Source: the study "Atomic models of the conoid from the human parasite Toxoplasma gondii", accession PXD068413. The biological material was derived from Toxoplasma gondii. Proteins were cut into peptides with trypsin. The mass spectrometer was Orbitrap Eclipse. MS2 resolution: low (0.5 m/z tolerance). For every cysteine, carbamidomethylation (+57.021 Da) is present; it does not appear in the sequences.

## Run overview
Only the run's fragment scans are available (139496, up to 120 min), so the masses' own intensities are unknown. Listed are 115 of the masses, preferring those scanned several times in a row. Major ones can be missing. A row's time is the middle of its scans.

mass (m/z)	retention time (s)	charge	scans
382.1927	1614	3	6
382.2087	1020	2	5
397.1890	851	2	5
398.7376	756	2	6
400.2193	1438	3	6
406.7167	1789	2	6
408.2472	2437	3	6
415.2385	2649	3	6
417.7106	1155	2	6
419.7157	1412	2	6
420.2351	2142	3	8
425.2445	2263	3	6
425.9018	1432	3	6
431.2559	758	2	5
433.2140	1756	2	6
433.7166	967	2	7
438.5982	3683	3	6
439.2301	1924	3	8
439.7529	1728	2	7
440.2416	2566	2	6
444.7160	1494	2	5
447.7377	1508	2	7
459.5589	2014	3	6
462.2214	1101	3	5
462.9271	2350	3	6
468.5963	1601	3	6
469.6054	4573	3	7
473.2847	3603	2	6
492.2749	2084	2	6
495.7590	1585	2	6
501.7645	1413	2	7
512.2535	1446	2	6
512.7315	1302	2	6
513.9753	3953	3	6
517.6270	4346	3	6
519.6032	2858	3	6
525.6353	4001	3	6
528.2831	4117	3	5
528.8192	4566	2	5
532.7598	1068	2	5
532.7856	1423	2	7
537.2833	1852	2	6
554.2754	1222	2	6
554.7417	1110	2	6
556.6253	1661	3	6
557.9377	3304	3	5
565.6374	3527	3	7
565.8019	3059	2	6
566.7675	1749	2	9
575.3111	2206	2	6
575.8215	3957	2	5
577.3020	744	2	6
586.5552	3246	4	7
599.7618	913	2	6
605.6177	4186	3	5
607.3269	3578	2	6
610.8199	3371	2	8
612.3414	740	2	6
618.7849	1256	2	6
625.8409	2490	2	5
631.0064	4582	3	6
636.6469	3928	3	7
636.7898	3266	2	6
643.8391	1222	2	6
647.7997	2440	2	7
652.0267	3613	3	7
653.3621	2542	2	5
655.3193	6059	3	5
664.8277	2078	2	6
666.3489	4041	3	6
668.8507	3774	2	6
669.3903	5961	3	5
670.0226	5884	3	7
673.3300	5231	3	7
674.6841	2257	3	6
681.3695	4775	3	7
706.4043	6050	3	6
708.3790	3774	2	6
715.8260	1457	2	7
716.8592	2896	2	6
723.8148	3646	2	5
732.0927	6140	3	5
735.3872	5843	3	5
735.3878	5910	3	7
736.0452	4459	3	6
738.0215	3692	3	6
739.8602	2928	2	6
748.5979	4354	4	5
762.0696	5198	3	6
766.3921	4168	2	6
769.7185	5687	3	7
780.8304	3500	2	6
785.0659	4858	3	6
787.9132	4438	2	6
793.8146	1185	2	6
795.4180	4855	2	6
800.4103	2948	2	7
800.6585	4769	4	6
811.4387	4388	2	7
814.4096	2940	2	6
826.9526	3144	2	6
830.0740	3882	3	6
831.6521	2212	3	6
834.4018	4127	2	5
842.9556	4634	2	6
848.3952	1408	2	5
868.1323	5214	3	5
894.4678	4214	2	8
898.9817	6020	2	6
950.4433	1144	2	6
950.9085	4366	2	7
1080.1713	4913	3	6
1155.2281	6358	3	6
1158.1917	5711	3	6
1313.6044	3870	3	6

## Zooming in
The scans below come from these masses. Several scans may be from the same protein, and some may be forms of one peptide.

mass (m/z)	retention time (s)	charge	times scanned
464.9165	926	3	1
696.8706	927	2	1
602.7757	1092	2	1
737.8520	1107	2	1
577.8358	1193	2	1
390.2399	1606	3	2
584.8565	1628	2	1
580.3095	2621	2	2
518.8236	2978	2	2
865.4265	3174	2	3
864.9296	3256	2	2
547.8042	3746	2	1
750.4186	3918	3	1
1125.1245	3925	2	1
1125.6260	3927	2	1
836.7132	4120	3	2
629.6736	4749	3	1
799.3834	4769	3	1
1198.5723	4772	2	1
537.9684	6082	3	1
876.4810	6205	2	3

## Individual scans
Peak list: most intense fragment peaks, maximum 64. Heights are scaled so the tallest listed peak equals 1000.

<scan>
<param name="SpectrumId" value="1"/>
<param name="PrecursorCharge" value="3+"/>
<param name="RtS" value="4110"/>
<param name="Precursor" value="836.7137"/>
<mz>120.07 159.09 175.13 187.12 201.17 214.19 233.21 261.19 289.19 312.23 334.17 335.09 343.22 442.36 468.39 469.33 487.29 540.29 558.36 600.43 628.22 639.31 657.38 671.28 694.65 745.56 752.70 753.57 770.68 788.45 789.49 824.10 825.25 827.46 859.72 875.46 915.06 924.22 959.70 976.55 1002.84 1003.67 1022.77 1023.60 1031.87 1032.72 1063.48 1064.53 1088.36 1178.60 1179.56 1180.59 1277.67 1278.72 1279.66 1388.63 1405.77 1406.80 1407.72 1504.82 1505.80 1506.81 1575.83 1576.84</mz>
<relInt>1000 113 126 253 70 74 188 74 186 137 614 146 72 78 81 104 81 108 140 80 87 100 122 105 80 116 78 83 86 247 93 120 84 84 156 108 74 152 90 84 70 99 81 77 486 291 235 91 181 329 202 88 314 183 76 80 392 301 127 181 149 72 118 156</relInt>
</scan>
Peak annotations: [(175.13, "y1+"), (312.23, "y2+"), (468.39, "y4+"), (628.22, "y5+"), (788.45, "y6+"), (875.46, "y7+"), (976.55, "y8+"), (1063.48, "y9+"), (1178.60, "y10+"), (1277.67, "y11+"), (639.31, "y11++"), (1405.77, "y12+"), (469.33, "y12+++"), (1504.82, "y13+"), (752.70, "y13++"), (1575.83, "y14+"), (824.10, "y15++"), (859.72, "y16++"), (924.22, "y17++"), (959.70, "y18++"), (1002.84, "y19++"), (1031.87, "y20++"), (1088.36, "y21++"), (187.12, "b2+"), (334.17, "b3+"), (1388.63, "y12-NH3+"), (694.65, "y12-H2O++"), (915.06, "y17-H2O++"), (1022.77, "y20-H2O++"), (159.09, "a2+"), (120.07, "F immonium"), (789.49, "y6+ isotope"), (1064.53, "y9+ isotope"), (1179.56, "y10+ isotope"), (1278.72, "y11+ isotope"), (1406.80, "y12+ isotope"), (1505.80, "y13+ isotope")]
Call: DAFIGSAEAAAVQVDSTSCCGVHR, 99%

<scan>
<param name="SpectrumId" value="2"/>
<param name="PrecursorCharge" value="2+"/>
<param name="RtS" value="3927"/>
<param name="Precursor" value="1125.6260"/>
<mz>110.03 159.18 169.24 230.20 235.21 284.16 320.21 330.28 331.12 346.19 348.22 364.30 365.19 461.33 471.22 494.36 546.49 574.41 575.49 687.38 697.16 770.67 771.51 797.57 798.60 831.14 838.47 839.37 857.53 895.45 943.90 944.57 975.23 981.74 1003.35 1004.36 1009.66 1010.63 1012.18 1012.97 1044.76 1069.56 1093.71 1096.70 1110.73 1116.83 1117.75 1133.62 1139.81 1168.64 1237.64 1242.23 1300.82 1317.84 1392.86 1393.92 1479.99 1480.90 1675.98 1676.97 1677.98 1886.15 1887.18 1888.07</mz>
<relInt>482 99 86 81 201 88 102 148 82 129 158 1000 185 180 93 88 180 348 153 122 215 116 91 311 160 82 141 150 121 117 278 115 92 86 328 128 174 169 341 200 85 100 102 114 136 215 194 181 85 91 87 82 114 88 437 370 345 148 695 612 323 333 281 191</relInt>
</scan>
Peak annotations: [(471.22, "y4+"), (797.57, "y8+"), (1009.66, "y10+"), (1096.70, "y11+"), (1392.86, "y14+"), (697.16, "y14++"), (1479.99, "y15+"), (1675.98, "y17+"), (838.47, "y17++"), (1886.15, "y19+"), (943.90, "y19++"), (1012.18, "y20++"), (364.30, "b3+"), (461.33, "b4+"), (574.41, "b5+"), (770.67, "b7+"), (857.53, "b8+"), (1003.35, "y20-H2O++"), (346.19, "b3-H2O+"), (546.49, "a5+"), (110.03, "H immonium"), (365.19, "b3+ isotope"), (575.49, "b5+ isotope"), (798.60, "y8+ isotope"), (1393.92, "y14+ isotope"), (1480.90, "y15+ isotope"), (1676.97, "y17+ isotope"), (1887.18, "y19+ isotope")]
Call: LLHPLPVSPQASPDAAALQAPR with an M+1 precursor, 90%

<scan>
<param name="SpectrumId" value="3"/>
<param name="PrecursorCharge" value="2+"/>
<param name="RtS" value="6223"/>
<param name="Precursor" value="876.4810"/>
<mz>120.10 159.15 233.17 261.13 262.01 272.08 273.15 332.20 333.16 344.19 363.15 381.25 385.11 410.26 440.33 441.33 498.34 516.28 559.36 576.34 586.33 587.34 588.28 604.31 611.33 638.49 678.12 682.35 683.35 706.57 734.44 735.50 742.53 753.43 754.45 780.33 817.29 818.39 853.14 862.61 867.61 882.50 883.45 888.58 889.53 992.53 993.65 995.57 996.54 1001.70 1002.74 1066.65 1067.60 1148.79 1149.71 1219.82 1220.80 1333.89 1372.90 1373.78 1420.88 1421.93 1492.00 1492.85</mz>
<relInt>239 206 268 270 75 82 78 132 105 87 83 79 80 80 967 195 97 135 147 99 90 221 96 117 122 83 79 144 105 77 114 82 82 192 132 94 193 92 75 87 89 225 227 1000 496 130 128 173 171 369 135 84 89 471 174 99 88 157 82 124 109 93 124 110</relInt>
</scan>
Peak annotations: [(440.33, "y4+"), (888.58, "y8+"), (1001.70, "y9+"), (1148.79, "y10+"), (1219.82, "y11+"), (1333.89, "y12+"), (1420.88, "y13+"), (1492.00, "y14+"), (261.13, "b2+"), (332.20, "b3+"), (604.31, "b6+"), (516.28, "b5-NH3+"), (586.33, "b6-H2O+"), (233.17, "a2+"), (576.34, "a6+"), (587.34, "y5+ or b6-NH3+"), (734.44, "y6+ or b7-NH3+"), (867.61, "precursor-H2O++"), (441.33, "y4+ isotope"), (889.53, "y8+ isotope"), (1002.74, "y9+ isotope"), (1149.71, "y10+ isotope"), (1220.80, "y11+ isotope"), (1421.93, "y13+ isotope"), (1492.85, "y14+ isotope")]
Call: FLASNAFLPGFFPPVK, 99%

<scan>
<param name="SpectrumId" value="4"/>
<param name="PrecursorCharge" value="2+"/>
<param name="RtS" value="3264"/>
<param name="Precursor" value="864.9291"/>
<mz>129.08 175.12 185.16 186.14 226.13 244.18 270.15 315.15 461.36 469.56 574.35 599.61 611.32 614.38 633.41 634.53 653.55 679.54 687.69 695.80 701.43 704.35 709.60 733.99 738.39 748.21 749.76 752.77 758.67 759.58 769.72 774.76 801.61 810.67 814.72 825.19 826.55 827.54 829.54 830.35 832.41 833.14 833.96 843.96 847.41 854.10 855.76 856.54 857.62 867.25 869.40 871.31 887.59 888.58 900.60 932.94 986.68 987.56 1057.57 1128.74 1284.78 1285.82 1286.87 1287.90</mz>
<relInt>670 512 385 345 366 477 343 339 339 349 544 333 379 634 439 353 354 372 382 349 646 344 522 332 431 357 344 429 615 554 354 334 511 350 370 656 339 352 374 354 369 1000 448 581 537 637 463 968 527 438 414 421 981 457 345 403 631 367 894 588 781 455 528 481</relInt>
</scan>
Peak annotations: [(175.12, "y1+"), (461.36, "y4+"), (574.35, "y5+"), (687.69, "y6+"), (758.67, "y7+"), (857.62, "y8+"), (986.68, "y9+"), (1057.57, "y10+"), (1128.74, "y11+"), (1286.87, "y13+"), (829.54, "y16++"), (315.15, "b3+"), (987.56, "y9+ isotope"), (1287.90, "y13+ isotope")]
Call: ADQQGTAAEVAILNGDR, 99%

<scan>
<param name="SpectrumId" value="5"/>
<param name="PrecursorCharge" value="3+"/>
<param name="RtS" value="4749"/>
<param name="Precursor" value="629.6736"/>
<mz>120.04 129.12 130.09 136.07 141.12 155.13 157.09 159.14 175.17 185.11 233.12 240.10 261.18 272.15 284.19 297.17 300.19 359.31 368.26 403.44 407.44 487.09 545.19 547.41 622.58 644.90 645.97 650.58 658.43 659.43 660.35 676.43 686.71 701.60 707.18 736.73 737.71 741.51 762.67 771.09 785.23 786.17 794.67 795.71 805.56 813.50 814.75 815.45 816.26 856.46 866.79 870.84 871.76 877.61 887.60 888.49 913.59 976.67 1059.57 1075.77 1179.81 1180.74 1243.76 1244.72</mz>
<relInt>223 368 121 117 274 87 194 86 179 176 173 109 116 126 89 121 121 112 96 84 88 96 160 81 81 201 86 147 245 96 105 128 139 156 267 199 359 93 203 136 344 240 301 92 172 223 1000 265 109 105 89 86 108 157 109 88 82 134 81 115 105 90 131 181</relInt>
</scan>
Peak annotations: [(175.17, "y1+"), (545.19, "y4+"), (658.43, "y5+"), (805.56, "y6+"), (403.44, "y6++"), (1243.76, "y10+"), (622.58, "y10++"), (686.71, "y11++"), (794.67, "y13++"), (887.60, "y14++"), (300.19, "b2+"), (741.51, "b6+"), (856.46, "b7+"), (157.09, "y1-H2O+"), (272.15, "a2+"), (159.14, "W immonium"), (659.43, "y5+ isotope")]
Call: LWTDKPDILM[Oxidation]IQELR, 99%

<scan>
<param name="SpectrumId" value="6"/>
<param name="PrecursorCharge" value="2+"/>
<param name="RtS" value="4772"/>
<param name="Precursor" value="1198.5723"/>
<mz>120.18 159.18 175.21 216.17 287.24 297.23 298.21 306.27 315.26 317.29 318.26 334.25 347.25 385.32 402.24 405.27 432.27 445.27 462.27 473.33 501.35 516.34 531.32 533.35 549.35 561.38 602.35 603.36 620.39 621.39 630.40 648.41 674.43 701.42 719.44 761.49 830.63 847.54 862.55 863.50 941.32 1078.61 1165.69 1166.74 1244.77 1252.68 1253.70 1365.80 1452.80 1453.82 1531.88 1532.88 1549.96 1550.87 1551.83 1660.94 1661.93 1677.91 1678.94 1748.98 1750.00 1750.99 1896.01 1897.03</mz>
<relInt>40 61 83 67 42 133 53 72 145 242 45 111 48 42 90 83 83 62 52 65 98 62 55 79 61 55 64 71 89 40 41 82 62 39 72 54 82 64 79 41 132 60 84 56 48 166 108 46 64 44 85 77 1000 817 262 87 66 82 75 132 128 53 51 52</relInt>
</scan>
Peak annotations: [(175.21, "y1+"), (317.29, "y3+"), (432.27, "y4+"), (561.38, "y5+"), (674.43, "y6+"), (761.49, "y7+"), (862.55, "y8+"), (1078.61, "y10+"), (1165.69, "y11+"), (1252.68, "y12+"), (1365.80, "y13+"), (1452.80, "y14+"), (1549.96, "y15+"), (1677.91, "y16+"), (1748.98, "y17+"), (1896.01, "y18+"), (315.26, "b3+"), (501.35, "b4+"), (648.41, "b5+"), (719.44, "b6+"), (847.54, "b7+"), (1531.88, "y15-H2O+"), (1660.94, "y16-NH3+"), (297.23, "b3-H2O+"), (630.40, "b5-H2O+"), (701.42, "b6-H2O+"), (287.24, "a3+"), (473.33, "a4+"), (620.39, "a5+"), (830.63, "y16-H2O++ or b7-NH3+"), (120.18, "F immonium"), (863.50, "y8+ isotope"), (1166.74, "y11+ isotope"), (1253.70, "y12+ isotope"), (1453.82, "y14+ isotope"), (1550.87, "y15+ isotope"), (1661.93, "y16-NH3+ isotope"), (1678.94, "y16+ isotope"), (1750.00, "y17+ isotope"), (1897.03, "y18+ isotope")]
Call: VSQWFAQPSLSSSETSLEDAAR, 99%

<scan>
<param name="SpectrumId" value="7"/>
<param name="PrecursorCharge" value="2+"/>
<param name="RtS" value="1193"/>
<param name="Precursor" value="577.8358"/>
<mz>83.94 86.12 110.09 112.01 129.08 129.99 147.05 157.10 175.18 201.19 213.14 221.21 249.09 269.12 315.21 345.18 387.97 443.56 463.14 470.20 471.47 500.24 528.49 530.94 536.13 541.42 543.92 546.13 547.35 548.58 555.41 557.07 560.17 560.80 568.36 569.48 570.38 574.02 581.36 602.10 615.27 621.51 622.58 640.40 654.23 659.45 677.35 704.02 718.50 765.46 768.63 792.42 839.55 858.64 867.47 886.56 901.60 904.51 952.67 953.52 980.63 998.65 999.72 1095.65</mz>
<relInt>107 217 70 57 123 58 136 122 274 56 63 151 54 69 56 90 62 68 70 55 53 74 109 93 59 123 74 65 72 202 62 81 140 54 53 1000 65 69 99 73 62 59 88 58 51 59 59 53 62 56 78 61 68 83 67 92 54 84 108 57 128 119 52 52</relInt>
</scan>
Peak annotations: [(175.18, "y1+"), (901.60, "y9+"), (998.65, "y10+"), (541.42, "b5+"), (867.47, "b9+"), (980.63, "b10+"), (157.10, "y1-H2O+"), (581.36, "b6-NH3+"), (129.08, "a1+"), (839.55, "a9+"), (952.67, "a10+"), (86.12, "L/I immonium"), (999.72, "y10+ isotope")]
Call: RPGETGVAVLR, 80%

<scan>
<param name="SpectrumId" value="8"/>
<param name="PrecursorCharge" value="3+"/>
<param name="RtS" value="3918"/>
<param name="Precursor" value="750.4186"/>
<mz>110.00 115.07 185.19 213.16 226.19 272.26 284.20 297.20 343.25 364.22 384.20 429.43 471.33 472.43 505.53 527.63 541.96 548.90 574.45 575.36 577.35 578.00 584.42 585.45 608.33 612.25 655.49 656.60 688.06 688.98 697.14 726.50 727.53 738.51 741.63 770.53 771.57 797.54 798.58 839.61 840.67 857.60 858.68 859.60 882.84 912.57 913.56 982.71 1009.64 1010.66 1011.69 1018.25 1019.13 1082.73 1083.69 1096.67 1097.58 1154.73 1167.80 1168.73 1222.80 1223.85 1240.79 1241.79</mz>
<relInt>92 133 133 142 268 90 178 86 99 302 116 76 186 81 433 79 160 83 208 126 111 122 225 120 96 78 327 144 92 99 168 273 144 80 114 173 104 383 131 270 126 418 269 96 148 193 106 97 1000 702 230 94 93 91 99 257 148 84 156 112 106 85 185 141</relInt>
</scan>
Peak annotations: [(272.26, "y2+"), (343.25, "y3+"), (471.33, "y4+"), (584.42, "y5+"), (655.49, "y6+"), (726.50, "y7+"), (797.54, "y8+"), (912.57, "y9+"), (1009.64, "y10+"), (505.53, "y10++"), (1096.67, "y11+"), (548.90, "y11++"), (1167.80, "y12+"), (697.14, "y14++"), (364.22, "b3+"), (574.45, "b5+"), (770.53, "b7+"), (857.60, "b8+"), (429.43, "b8++"), (1082.73, "b10+"), (541.96, "b10++"), (577.35, "b11++"), (1240.79, "b12+"), (688.06, "y14-H2O++"), (839.61, "b8-H2O+"), (1222.80, "b12-H2O+"), (110.00, "H immonium"), (472.43, "y4+ isotope"), (656.60, "y6+ isotope"), (727.53, "y7+ isotope"), (771.57, "b7+ isotope"), (798.58, "y8+ isotope"), (840.67, "b8-H2O+ isotope"), (858.68, "b8+ isotope"), (913.56, "y9+ isotope"), (1010.66, "y10+ isotope"), (1097.58, "y11+ isotope"), (1168.73, "y12+ isotope"), (1223.85, "b12-H2O+ isotope"), (1241.79, "b12+ isotope")]
Call: LLHPLPVSPQASPDAAALQAPR, 99%

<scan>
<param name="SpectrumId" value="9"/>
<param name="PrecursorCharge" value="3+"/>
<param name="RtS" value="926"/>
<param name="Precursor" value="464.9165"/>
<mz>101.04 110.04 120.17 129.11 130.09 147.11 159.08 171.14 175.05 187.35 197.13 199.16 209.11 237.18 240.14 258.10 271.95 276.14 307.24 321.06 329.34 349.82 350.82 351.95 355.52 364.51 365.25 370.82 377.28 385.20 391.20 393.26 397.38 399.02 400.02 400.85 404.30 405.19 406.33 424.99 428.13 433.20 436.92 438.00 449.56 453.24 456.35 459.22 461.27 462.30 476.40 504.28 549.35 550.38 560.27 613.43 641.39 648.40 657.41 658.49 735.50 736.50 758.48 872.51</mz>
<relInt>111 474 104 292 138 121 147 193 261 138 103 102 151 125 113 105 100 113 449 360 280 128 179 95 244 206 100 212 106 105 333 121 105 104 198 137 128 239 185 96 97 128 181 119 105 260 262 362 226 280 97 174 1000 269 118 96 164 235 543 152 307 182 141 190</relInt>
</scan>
Peak annotations: [(175.05, "y1+"), (462.30, "y4+"), (549.35, "y5+"), (648.40, "y6+"), (735.50, "y7+"), (872.51, "y8+"), (436.92, "y8++"), (560.27, "b11++"), (405.19, "b4-NH3+"), (504.28, "b5-NH3+"), (459.22, "precursor-H2O+++"), (110.04, "H immonium"), (550.38, "y5+ isotope"), (736.50, "y7+ isotope")]
Call: QGVHVHSVSTSVR, 99%

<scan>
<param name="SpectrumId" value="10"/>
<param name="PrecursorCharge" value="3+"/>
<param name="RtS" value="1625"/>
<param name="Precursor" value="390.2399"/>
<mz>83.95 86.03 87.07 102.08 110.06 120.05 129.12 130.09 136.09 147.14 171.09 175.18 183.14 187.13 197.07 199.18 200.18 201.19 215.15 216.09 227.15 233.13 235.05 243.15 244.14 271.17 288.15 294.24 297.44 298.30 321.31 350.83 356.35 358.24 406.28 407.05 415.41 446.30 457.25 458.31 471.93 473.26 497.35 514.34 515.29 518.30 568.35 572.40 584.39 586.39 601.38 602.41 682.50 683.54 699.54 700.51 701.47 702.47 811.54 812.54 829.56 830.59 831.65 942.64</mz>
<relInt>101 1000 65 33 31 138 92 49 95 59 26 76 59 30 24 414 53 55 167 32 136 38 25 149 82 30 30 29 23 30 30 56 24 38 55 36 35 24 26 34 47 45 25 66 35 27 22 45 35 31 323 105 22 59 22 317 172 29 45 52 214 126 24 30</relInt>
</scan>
Peak annotations: [(147.14, "y1+"), (244.14, "y2+"), (514.34, "y4+"), (601.38, "y5+"), (700.51, "y6+"), (350.83, "y6++"), (829.56, "y7+"), (415.41, "y7++"), (942.64, "y8+"), (471.93, "y8++"), (227.15, "b2+"), (568.35, "b5+"), (129.12, "y1-H2O+"), (497.35, "y4-NH3+"), (584.39, "y5-NH3+"), (199.18, "a2+"), (86.03, "L/I immonium"), (602.41, "y5+ isotope"), (701.47, "y6+ isotope"), (830.59, "y7+ isotope")]
Call: ILLEVSNRPK, 99%

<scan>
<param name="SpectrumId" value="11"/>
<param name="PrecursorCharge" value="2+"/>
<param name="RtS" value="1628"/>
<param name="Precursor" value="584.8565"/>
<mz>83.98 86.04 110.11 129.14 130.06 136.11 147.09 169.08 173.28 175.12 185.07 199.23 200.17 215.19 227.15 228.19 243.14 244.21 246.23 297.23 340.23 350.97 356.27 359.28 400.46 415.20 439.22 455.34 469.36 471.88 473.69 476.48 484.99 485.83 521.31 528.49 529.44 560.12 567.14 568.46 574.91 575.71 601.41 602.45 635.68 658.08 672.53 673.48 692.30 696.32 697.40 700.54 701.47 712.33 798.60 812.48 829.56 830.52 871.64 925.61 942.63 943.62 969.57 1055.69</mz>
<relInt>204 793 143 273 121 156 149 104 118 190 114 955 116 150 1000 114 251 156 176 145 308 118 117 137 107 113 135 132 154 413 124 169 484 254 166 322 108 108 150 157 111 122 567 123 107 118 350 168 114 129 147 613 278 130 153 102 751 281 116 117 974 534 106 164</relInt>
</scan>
Same neutral mass as scan 10, at another charge and at about the same time. The peaks in common include scan 10's y1+, y2+, y5+, y6+, y6++, y7+, y8+ and y8++.
Peak annotations: [(147.09, "y1+"), (244.21, "y2+"), (400.46, "y3+"), (601.41, "y5+"), (700.54, "y6+"), (350.97, "y6++"), (829.56, "y7+"), (942.63, "y8+"), (471.88, "y8++"), (1055.69, "y9+"), (528.49, "y9++"), (227.15, "b2+"), (340.23, "b3+"), (469.36, "b4+"), (568.46, "b5+"), (925.61, "b8+"), (129.14, "y1-H2O+"), (812.48, "y7-NH3+"), (199.23, "a2+"), (602.45, "y5+ isotope"), (701.47, "y6+ isotope"), (830.52, "y7+ isotope"), (943.62, "y8+ isotope")]
Call: ILLEVSNRPK, 99%

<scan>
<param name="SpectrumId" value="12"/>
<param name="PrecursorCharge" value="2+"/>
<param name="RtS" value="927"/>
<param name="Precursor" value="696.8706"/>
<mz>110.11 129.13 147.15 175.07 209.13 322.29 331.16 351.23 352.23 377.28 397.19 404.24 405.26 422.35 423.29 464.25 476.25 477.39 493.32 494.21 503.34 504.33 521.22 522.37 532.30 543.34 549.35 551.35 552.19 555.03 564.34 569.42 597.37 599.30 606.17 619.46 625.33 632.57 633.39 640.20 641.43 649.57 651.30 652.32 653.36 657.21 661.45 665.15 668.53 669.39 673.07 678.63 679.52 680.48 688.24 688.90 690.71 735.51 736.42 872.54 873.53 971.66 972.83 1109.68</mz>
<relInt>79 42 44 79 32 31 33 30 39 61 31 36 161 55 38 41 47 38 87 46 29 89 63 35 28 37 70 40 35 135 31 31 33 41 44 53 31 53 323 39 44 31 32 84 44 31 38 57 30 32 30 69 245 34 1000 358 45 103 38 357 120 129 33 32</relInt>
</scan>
Same neutral mass as scan 9, in a different charge state and at about the same time. Recurring here: that scan's y1+, y5+, y7+ and y8+.
Peak annotations: [(175.07, "y1+"), (549.35, "y5+"), (735.51, "y7+"), (872.54, "y8+"), (971.66, "y9+"), (555.03, "y10++"), (422.35, "b4+"), (521.22, "b5+"), (532.30, "y5-NH3+"), (404.24, "b4-H2O+"), (405.26, "b4-NH3+"), (503.34, "b5-H2O+"), (504.33, "b5-NH3+"), (641.43, "b6-NH3+"), (493.32, "a5+"), (688.24, "precursor-H2O++"), (110.11, "H immonium"), (736.42, "y7+ isotope"), (873.53, "y8+ isotope"), (972.83, "y9+ isotope")]
Call: QGVHVHSVSTSVR, 99%

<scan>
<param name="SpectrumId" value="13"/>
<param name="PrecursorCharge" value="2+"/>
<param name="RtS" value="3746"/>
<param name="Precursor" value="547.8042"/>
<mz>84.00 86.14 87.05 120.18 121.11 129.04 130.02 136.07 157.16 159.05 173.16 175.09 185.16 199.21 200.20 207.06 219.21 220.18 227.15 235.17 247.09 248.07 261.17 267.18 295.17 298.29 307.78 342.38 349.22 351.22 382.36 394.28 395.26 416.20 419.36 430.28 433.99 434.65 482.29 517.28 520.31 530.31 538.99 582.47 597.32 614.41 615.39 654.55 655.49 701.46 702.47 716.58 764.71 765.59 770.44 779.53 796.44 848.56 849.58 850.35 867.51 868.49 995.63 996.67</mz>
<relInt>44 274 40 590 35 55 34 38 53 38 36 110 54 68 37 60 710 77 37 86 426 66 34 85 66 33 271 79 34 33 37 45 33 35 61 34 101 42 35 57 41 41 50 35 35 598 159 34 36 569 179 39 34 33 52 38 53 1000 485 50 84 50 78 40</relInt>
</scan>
Peak annotations: [(175.09, "y1+"), (430.28, "y4+"), (517.28, "y5+"), (614.41, "y6+"), (307.78, "y6++"), (701.46, "y7+"), (848.56, "y8+"), (995.63, "y9+"), (247.09, "b2+"), (394.28, "b3+"), (157.16, "y1-H2O+"), (597.32, "y6-NH3+"), (219.21, "a2+"), (86.14, "L/I immonium"), (120.18, "F immonium"), (615.39, "y6+ isotope"), (702.47, "y7+ isotope"), (849.58, "y8+ isotope"), (996.67, "y9+ isotope")]
Call: VFFSPSAALR, 99%

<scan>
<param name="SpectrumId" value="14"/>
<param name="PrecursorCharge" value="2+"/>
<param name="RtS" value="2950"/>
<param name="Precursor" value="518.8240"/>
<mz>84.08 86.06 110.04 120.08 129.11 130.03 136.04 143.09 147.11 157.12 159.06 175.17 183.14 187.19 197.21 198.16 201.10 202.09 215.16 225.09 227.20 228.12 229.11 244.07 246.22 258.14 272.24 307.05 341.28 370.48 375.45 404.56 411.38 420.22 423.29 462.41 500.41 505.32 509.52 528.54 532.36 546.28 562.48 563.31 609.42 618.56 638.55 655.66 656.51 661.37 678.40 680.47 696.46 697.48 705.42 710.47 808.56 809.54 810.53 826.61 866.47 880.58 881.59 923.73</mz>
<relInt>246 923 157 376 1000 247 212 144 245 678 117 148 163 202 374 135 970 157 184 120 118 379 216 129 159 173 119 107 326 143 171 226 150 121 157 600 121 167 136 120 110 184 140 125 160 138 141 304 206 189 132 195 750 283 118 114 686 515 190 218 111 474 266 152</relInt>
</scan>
Peak annotations: [(147.11, "y1+"), (244.07, "y2+"), (341.28, "y3+"), (638.55, "y6+"), (370.48, "y7++"), (826.61, "y8+"), (923.73, "y9+"), (462.41, "y9++"), (696.46, "b7+"), (129.11, "y1-H2O+"), (227.20, "y2-NH3+"), (678.40, "b7-H2O+"), (183.14, "a2+"), (697.48, "b7+ isotope")]
Call: IPSTLALPPK, 99%

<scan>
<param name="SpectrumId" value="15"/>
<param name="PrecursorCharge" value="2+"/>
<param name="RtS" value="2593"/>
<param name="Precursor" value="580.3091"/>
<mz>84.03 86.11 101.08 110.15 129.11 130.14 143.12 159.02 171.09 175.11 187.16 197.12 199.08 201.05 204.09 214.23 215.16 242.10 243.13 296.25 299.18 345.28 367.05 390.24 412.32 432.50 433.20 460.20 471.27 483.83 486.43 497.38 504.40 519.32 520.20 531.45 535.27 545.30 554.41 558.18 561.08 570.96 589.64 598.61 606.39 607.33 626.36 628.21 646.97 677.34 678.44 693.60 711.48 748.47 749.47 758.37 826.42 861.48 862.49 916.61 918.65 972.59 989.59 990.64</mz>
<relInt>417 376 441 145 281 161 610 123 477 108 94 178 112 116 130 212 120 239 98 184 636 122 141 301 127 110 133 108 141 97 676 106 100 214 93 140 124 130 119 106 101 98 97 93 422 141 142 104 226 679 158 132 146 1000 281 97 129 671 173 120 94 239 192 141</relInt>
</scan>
Peak annotations: [(204.09, "y2+"), (390.24, "y3+"), (519.32, "y4+"), (606.39, "y5+"), (677.34, "y6+"), (748.47, "y7+"), (861.48, "y8+"), (989.59, "y9+"), (171.09, "b2+"), (299.18, "b3+"), (412.32, "b4+"), (554.41, "b6+"), (129.11, "y1-H2O+"), (187.16, "y2-NH3+"), (143.12, "a2+"), (86.11, "L/I immonium"), (159.02, "W immonium"), (520.20, "y4+ isotope"), (607.33, "y5+ isotope"), (678.44, "y6+ isotope"), (749.47, "y7+ isotope"), (862.49, "y8+ isotope"), (990.64, "y9+ isotope")]
Call: AVQLAASEWGK, 99%

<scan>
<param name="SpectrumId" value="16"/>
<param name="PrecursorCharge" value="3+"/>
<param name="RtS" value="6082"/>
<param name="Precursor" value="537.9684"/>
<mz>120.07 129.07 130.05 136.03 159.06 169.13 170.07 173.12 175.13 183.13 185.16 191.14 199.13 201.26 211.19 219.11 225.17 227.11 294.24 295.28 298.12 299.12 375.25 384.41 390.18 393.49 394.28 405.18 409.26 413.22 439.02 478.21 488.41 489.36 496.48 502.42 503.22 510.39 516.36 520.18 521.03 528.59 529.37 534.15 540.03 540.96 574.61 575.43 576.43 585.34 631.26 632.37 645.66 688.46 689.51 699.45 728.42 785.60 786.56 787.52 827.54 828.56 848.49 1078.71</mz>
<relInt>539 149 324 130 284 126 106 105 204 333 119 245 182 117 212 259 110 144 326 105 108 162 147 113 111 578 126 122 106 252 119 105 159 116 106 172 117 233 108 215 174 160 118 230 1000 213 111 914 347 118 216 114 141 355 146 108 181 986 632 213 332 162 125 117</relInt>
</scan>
Peak annotations: [(175.13, "y1+"), (375.25, "y3+"), (488.41, "y4+"), (575.43, "y5+"), (688.46, "y6+"), (785.60, "y7+"), (393.49, "y7++"), (1078.71, "y10+"), (540.03, "y10++"), (219.11, "b2+"), (405.18, "b3+"), (534.15, "b4+"), (631.26, "b5+"), (728.42, "b6+"), (827.54, "b7+"), (510.39, "b9-H2O++"), (191.14, "a2+"), (120.07, "F immonium"), (159.06, "W immonium"), (576.43, "y5+ isotope"), (632.37, "b5+ isotope"), (689.51, "y6+ isotope"), (786.56, "y7+ isotope"), (828.56, "b7+ isotope")]
Call: AFWEPPVPLSLSLR, 99%

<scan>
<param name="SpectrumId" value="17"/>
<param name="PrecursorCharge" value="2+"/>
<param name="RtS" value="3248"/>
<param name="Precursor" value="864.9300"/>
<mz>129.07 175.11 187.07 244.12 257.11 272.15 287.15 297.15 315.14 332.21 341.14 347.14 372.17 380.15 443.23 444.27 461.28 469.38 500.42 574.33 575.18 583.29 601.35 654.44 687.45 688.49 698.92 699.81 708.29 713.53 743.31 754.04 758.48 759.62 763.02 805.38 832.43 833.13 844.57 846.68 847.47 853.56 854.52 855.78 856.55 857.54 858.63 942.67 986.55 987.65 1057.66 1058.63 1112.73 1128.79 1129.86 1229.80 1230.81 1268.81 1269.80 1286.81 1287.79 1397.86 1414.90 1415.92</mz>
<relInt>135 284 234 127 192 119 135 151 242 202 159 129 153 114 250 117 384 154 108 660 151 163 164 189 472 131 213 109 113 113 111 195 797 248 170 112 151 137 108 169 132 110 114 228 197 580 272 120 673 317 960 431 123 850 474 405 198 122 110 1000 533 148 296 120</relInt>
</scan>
The same precursor as scan 4 and at about the same time. Recurring here: scan 4's y5+, y6+, y7+, y8+, y9+, y10+, y11+ and y13+.
Peak annotations: [(175.11, "y1+"), (347.14, "y3+"), (461.28, "y4+"), (574.33, "y5+"), (687.45, "y6+"), (758.48, "y7+"), (857.54, "y8+"), (986.55, "y9+"), (1057.66, "y10+"), (1128.79, "y11+"), (1229.80, "y12+"), (1286.81, "y13+"), (1414.90, "y14+"), (187.07, "b2+"), (315.14, "b3+"), (443.23, "b4+"), (500.42, "b5+"), (601.35, "b6+"), (743.31, "b8+"), (272.15, "y2-H2O+"), (297.15, "b3-H2O+"), (583.29, "b6-H2O+"), (654.44, "b7-H2O+"), (854.52, "b9-H2O+"), (287.15, "a3+"), (1268.81, "b13+ or y13-H2O+"), (575.18, "y5+ isotope"), (688.49, "y6+ isotope"), (759.62, "y7+ isotope"), (858.63, "y8+ isotope"), (987.65, "y9+ isotope"), (1058.63, "y10+ isotope"), (1129.86, "y11+ isotope"), (1230.81, "y12+ isotope"), (1287.79, "y13+ isotope"), (1415.92, "y14+ isotope")]
Call: ADQQGTAAEVAILNGDR, 99%

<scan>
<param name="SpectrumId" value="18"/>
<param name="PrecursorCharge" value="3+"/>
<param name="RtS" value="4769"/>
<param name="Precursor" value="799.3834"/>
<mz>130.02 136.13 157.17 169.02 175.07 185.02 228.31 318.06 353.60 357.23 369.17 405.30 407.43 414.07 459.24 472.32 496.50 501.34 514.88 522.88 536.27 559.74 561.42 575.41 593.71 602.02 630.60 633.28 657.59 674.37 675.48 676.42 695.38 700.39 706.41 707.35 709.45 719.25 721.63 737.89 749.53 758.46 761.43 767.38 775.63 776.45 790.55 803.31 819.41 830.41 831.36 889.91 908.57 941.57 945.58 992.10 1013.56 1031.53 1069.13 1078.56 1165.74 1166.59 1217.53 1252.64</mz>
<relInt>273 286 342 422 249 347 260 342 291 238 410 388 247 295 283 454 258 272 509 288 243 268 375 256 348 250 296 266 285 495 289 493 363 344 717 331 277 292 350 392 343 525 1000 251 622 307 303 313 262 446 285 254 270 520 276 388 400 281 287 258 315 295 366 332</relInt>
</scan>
Same neutral mass as scan 6, at another charge and at about the same time. Recurring here: that scan's b6+, y1+, y5+, y6+, y7+, y10+, y11+ and y12+.
Peak annotations: [(175.07, "y1+"), (561.42, "y5+"), (674.37, "y6+"), (761.43, "y7+"), (496.50, "y9++"), (1078.56, "y10+"), (1165.74, "y11+"), (1252.64, "y12+"), (775.63, "y15++"), (501.34, "b4+"), (719.25, "b6+"), (1031.53, "b9+"), (157.17, "y1-H2O+"), (228.31, "y2-H2O+"), (1013.56, "b9-H2O+"), (819.41, "a7+")]
Call: VSQWFAQPSLSSSETSLEDAAR, 99%

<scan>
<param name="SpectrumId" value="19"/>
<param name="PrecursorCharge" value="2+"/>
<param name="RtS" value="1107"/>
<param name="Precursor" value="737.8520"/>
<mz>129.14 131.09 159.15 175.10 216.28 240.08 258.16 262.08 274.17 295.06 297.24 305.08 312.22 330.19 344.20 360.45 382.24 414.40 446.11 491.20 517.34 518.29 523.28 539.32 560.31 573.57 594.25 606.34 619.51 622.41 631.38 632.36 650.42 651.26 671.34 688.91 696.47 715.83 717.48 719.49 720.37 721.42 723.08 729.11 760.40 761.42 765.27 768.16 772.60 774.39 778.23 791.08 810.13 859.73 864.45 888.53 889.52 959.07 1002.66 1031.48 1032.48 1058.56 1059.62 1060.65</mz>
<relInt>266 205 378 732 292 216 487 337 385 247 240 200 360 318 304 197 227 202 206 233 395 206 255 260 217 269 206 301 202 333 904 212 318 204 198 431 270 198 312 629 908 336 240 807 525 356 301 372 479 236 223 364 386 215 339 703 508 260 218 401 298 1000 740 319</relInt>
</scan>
Peak annotations: [(175.10, "y1+"), (517.34, "y5+"), (631.38, "y6+"), (760.40, "y7+"), (888.53, "y8+"), (1058.56, "y10+"), (159.15, "b2+"), (696.47, "b7-H2O+"), (131.09, "a2+"), (632.36, "y6+ isotope"), (889.52, "y8+ isotope"), (1059.62, "y10+ isotope")]
Call: SAEQGLQENGGVER with an M+1 precursor, 98%

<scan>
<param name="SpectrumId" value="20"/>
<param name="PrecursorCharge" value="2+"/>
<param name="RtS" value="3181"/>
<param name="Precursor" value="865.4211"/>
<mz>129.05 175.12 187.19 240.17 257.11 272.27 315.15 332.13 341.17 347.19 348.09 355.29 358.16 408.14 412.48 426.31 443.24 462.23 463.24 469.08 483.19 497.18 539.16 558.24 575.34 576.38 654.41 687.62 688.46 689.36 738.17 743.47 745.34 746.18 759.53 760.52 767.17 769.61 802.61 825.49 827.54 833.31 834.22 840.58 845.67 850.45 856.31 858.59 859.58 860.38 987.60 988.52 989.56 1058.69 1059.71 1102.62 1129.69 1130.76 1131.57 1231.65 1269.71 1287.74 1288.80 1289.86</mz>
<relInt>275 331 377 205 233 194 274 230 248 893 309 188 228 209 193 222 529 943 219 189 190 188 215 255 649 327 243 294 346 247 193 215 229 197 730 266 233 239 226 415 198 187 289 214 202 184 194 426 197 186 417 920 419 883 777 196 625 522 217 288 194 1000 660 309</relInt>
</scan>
Relative to scan 17, this peptide measures about 0.98 Da heavier. Recurring here: that scan's b2+, b3+, b4+, b8+, y1+ and y3+.
Peak annotations: [(175.12, "y1+"), (347.19, "y3+"), (462.23, "y4+"), (575.34, "y5+"), (688.46, "y6+"), (759.53, "y7+"), (858.59, "y8+"), (987.60, "y9+"), (1058.69, "y10+"), (1129.69, "y11+"), (1287.74, "y13+"), (187.19, "b2+"), (315.15, "b3+"), (443.24, "b4+"), (743.47, "b8+"), (272.27, "y2-H2O+"), (840.58, "y8-H2O+"), (1269.71, "y13-H2O+"), (426.31, "b4-NH3+"), (483.19, "b5-NH3+"), (654.41, "b7-H2O+"), (856.31, "precursor-H2O++"), (463.24, "y4+ isotope"), (576.38, "y5+ isotope"), (760.52, "y7+ isotope"), (859.58, "y8+ isotope"), (1130.76, "y11+ isotope"), (1288.80, "y13+ isotope")]
Call: ADQQGTAAEVAILN[Deamidated]GDR, 95%

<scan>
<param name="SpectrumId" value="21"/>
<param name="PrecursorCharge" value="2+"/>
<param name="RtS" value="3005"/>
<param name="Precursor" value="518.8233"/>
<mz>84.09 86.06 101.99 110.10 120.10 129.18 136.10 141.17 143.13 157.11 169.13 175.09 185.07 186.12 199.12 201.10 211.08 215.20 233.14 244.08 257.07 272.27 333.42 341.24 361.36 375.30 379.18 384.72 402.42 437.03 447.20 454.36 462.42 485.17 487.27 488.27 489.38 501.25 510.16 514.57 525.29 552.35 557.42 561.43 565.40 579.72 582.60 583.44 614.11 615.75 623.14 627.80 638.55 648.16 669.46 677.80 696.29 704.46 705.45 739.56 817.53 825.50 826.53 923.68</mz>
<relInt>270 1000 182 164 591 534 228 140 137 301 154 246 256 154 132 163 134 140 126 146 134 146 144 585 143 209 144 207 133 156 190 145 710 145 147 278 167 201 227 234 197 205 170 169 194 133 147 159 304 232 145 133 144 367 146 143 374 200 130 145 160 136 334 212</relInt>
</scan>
Same precursor as scan 14. Shared peaks include that scan's b7+, y2+, y3+, y6+, y8+, y9+ and y9++.
Peak annotations: [(244.08, "y2+"), (341.24, "y3+"), (454.36, "y4+"), (525.29, "y5+"), (638.55, "y6+"), (739.56, "y7+"), (826.53, "y8+"), (923.68, "y9+"), (462.42, "y9++"), (211.08, "b2+"), (583.44, "b6+"), (696.29, "b7+"), (129.18, "y1-H2O+"), (565.40, "b6-H2O+"), (510.16, "precursor-H2O++")]
Call: IPSTLALPPK, 99%

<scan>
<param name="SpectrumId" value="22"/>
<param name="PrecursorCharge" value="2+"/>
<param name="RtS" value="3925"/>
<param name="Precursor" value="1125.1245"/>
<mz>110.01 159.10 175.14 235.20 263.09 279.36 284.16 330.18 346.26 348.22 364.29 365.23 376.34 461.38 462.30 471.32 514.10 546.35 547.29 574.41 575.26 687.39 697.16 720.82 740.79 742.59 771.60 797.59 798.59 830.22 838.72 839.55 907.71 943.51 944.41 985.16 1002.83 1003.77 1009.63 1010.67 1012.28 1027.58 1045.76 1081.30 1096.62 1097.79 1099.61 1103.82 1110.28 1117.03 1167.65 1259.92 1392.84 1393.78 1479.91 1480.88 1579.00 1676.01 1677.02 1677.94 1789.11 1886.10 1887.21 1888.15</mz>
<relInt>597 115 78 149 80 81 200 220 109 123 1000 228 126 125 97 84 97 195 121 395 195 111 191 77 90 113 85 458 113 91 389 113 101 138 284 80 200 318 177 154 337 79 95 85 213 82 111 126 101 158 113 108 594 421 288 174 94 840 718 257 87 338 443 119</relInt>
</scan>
Same neutral mass as scan 8, in a different charge state and at about the same time. Recurring here: scan 8's b3+, b5+, y4+, y8+, y10+, y11+, y12+ and y14++.
Peak annotations: [(175.14, "y1+"), (471.32, "y4+"), (797.59, "y8+"), (1009.63, "y10+"), (1096.62, "y11+"), (1167.65, "y12+"), (1392.84, "y14+"), (697.16, "y14++"), (1479.91, "y15+"), (740.79, "y15++"), (1579.00, "y16+"), (1676.01, "y17+"), (838.72, "y17++"), (1789.11, "y18+"), (1886.10, "y19+"), (943.51, "y19++"), (1012.28, "y20++"), (364.29, "b3+"), (461.38, "b4+"), (574.41, "b5+"), (346.26, "b3-H2O+"), (742.59, "a7+"), (110.01, "H immonium"), (365.23, "b3+ isotope"), (575.26, "b5+ isotope"), (798.59, "y8+ isotope"), (1097.79, "y11+ isotope"), (1393.78, "y14+ isotope"), (1480.88, "y15+ isotope"), (1677.02, "y17+ isotope"), (1887.21, "y19+ isotope")]
Call: LLHPLPVSPQASPDAAALQAPR, 99%

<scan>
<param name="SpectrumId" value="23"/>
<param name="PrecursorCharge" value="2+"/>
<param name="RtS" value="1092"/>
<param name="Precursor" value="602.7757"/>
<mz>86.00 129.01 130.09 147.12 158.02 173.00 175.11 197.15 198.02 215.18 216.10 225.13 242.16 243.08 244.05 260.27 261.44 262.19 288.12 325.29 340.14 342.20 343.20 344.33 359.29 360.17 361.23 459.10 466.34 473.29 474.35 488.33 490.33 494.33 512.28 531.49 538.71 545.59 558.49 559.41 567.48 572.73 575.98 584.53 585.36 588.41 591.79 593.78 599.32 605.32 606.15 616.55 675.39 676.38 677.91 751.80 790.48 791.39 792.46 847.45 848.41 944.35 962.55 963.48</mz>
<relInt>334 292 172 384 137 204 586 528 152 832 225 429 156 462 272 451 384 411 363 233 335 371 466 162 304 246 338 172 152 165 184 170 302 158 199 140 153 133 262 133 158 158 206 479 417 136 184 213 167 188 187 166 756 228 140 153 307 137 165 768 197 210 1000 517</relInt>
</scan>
Peak annotations: [(175.11, "y1+"), (262.19, "y2+"), (361.23, "y3+"), (490.33, "y4+"), (675.39, "y6+"), (790.48, "y7+"), (847.45, "y8+"), (962.55, "y9+"), (243.08, "b2+"), (473.29, "y4-NH3+"), (225.13, "b2-H2O+"), (340.14, "b3-H2O+"), (512.28, "b5-H2O+"), (215.18, "a2+"), (593.78, "precursor-H2O++"), (86.00, "L/I immonium"), (676.38, "y6+ isotope"), (791.39, "y7+ isotope"), (848.41, "y8+ isotope"), (963.48, "y9+ isotope")]
Call: ELDGDANEVSR, 99%

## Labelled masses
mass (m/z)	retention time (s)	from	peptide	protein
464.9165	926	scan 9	QGVHVHSVSTSVR	NUP210 Ig-like domain-containing protein (A0A7J6KH57)
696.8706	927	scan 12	QGVHVHSVSTSVR	NUP210 Ig-like domain-containing protein (A0A7J6KH57)
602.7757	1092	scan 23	ELDGDANEVSR	NUP210 Ig-like domain-containing protein (A0A7J6KH57)
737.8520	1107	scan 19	SAEQGLQENGGVER with an M+1 precursor	NUP210 Ig-like domain-containing protein (A0A7J6KH57)
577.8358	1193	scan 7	RPGETGVAVLR (uncertain)	NUP210 Ig-like domain-containing protein (A0A7J6KH57), if the peptide is right
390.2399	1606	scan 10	ILLEVSNRPK	NUP210 Ig-like domain-containing protein (A0A7J6KH57)
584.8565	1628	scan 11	ILLEVSNRPK	NUP210 Ig-like domain-containing protein (A0A7J6KH57)
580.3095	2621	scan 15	AVQLAASEWGK	NUP210 Ig-like domain-containing protein (A0A7J6KH57)
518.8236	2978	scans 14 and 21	IPSTLALPPK	NUP210 Ig-like domain-containing protein (A0A7J6KH57)
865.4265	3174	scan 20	ADQQGTAAEVAILN[Deamidated]GDR	NUP210 Ig-like domain-containing protein (A0A7J6KH57)
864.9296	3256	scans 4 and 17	ADQQGTAAEVAILNGDR	NUP210 Ig-like domain-containing protein (A0A7J6KH57)
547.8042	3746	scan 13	VFFSPSAALR	NUP210 Ig-like domain-containing protein (A0A7J6KH57)
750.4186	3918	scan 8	LLHPLPVSPQASPDAAALQAPR	NUP210 Ig-like domain-containing protein (A0A7J6KH57)
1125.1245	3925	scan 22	LLHPLPVSPQASPDAAALQAPR	NUP210 Ig-like domain-containing protein (A0A7J6KH57)
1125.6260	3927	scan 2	LLHPLPVSPQASPDAAALQAPR with an M+1 precursor	NUP210 Ig-like domain-containing protein (A0A7J6KH57)
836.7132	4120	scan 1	DAFIGSAEAAAVQVDSTSCCGVHR	NUP210 Ig-like domain-containing protein (A0A7J6KH57)
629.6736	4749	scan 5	LWTDKPDILM[Oxidation]IQELR	NUP210 Ig-like domain-containing protein (A0A7J6KH57)
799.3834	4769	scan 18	VSQWFAQPSLSSSETSLEDAAR	NUP210 Ig-like domain-containing protein (A0A7J6KH57)
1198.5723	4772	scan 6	VSQWFAQPSLSSSETSLEDAAR	NUP210 Ig-like domain-containing protein (A0A7J6KH57)
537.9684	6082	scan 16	AFWEPPVPLSLSLR	NUP210 Ig-like domain-containing protein (A0A7J6KH57)
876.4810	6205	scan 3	FLASNAFLPGFFPPVK	NUP210 Ig-like domain-containing protein (A0A7J6KH57)

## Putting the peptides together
- Scans 1, 2, 3, 4, 5, 6, 8, 9, 10, 11, 12, 13, 14, 15, 16, 17, 18, 19, 20, 21, 22 and 23: 14 peptides of NUP210 Ig-like domain-containing protein (TGRH88_002520, A0A7J6KH57). These scans cover residues 786-799, 1012-1065, 1094-1108, 1130-1139, 1159-1180, 1184-1197, 1280-1296, 1312-1334, 1470-1493 and 1560-1575 of its 3869 residues. Scan 7 may belong here too.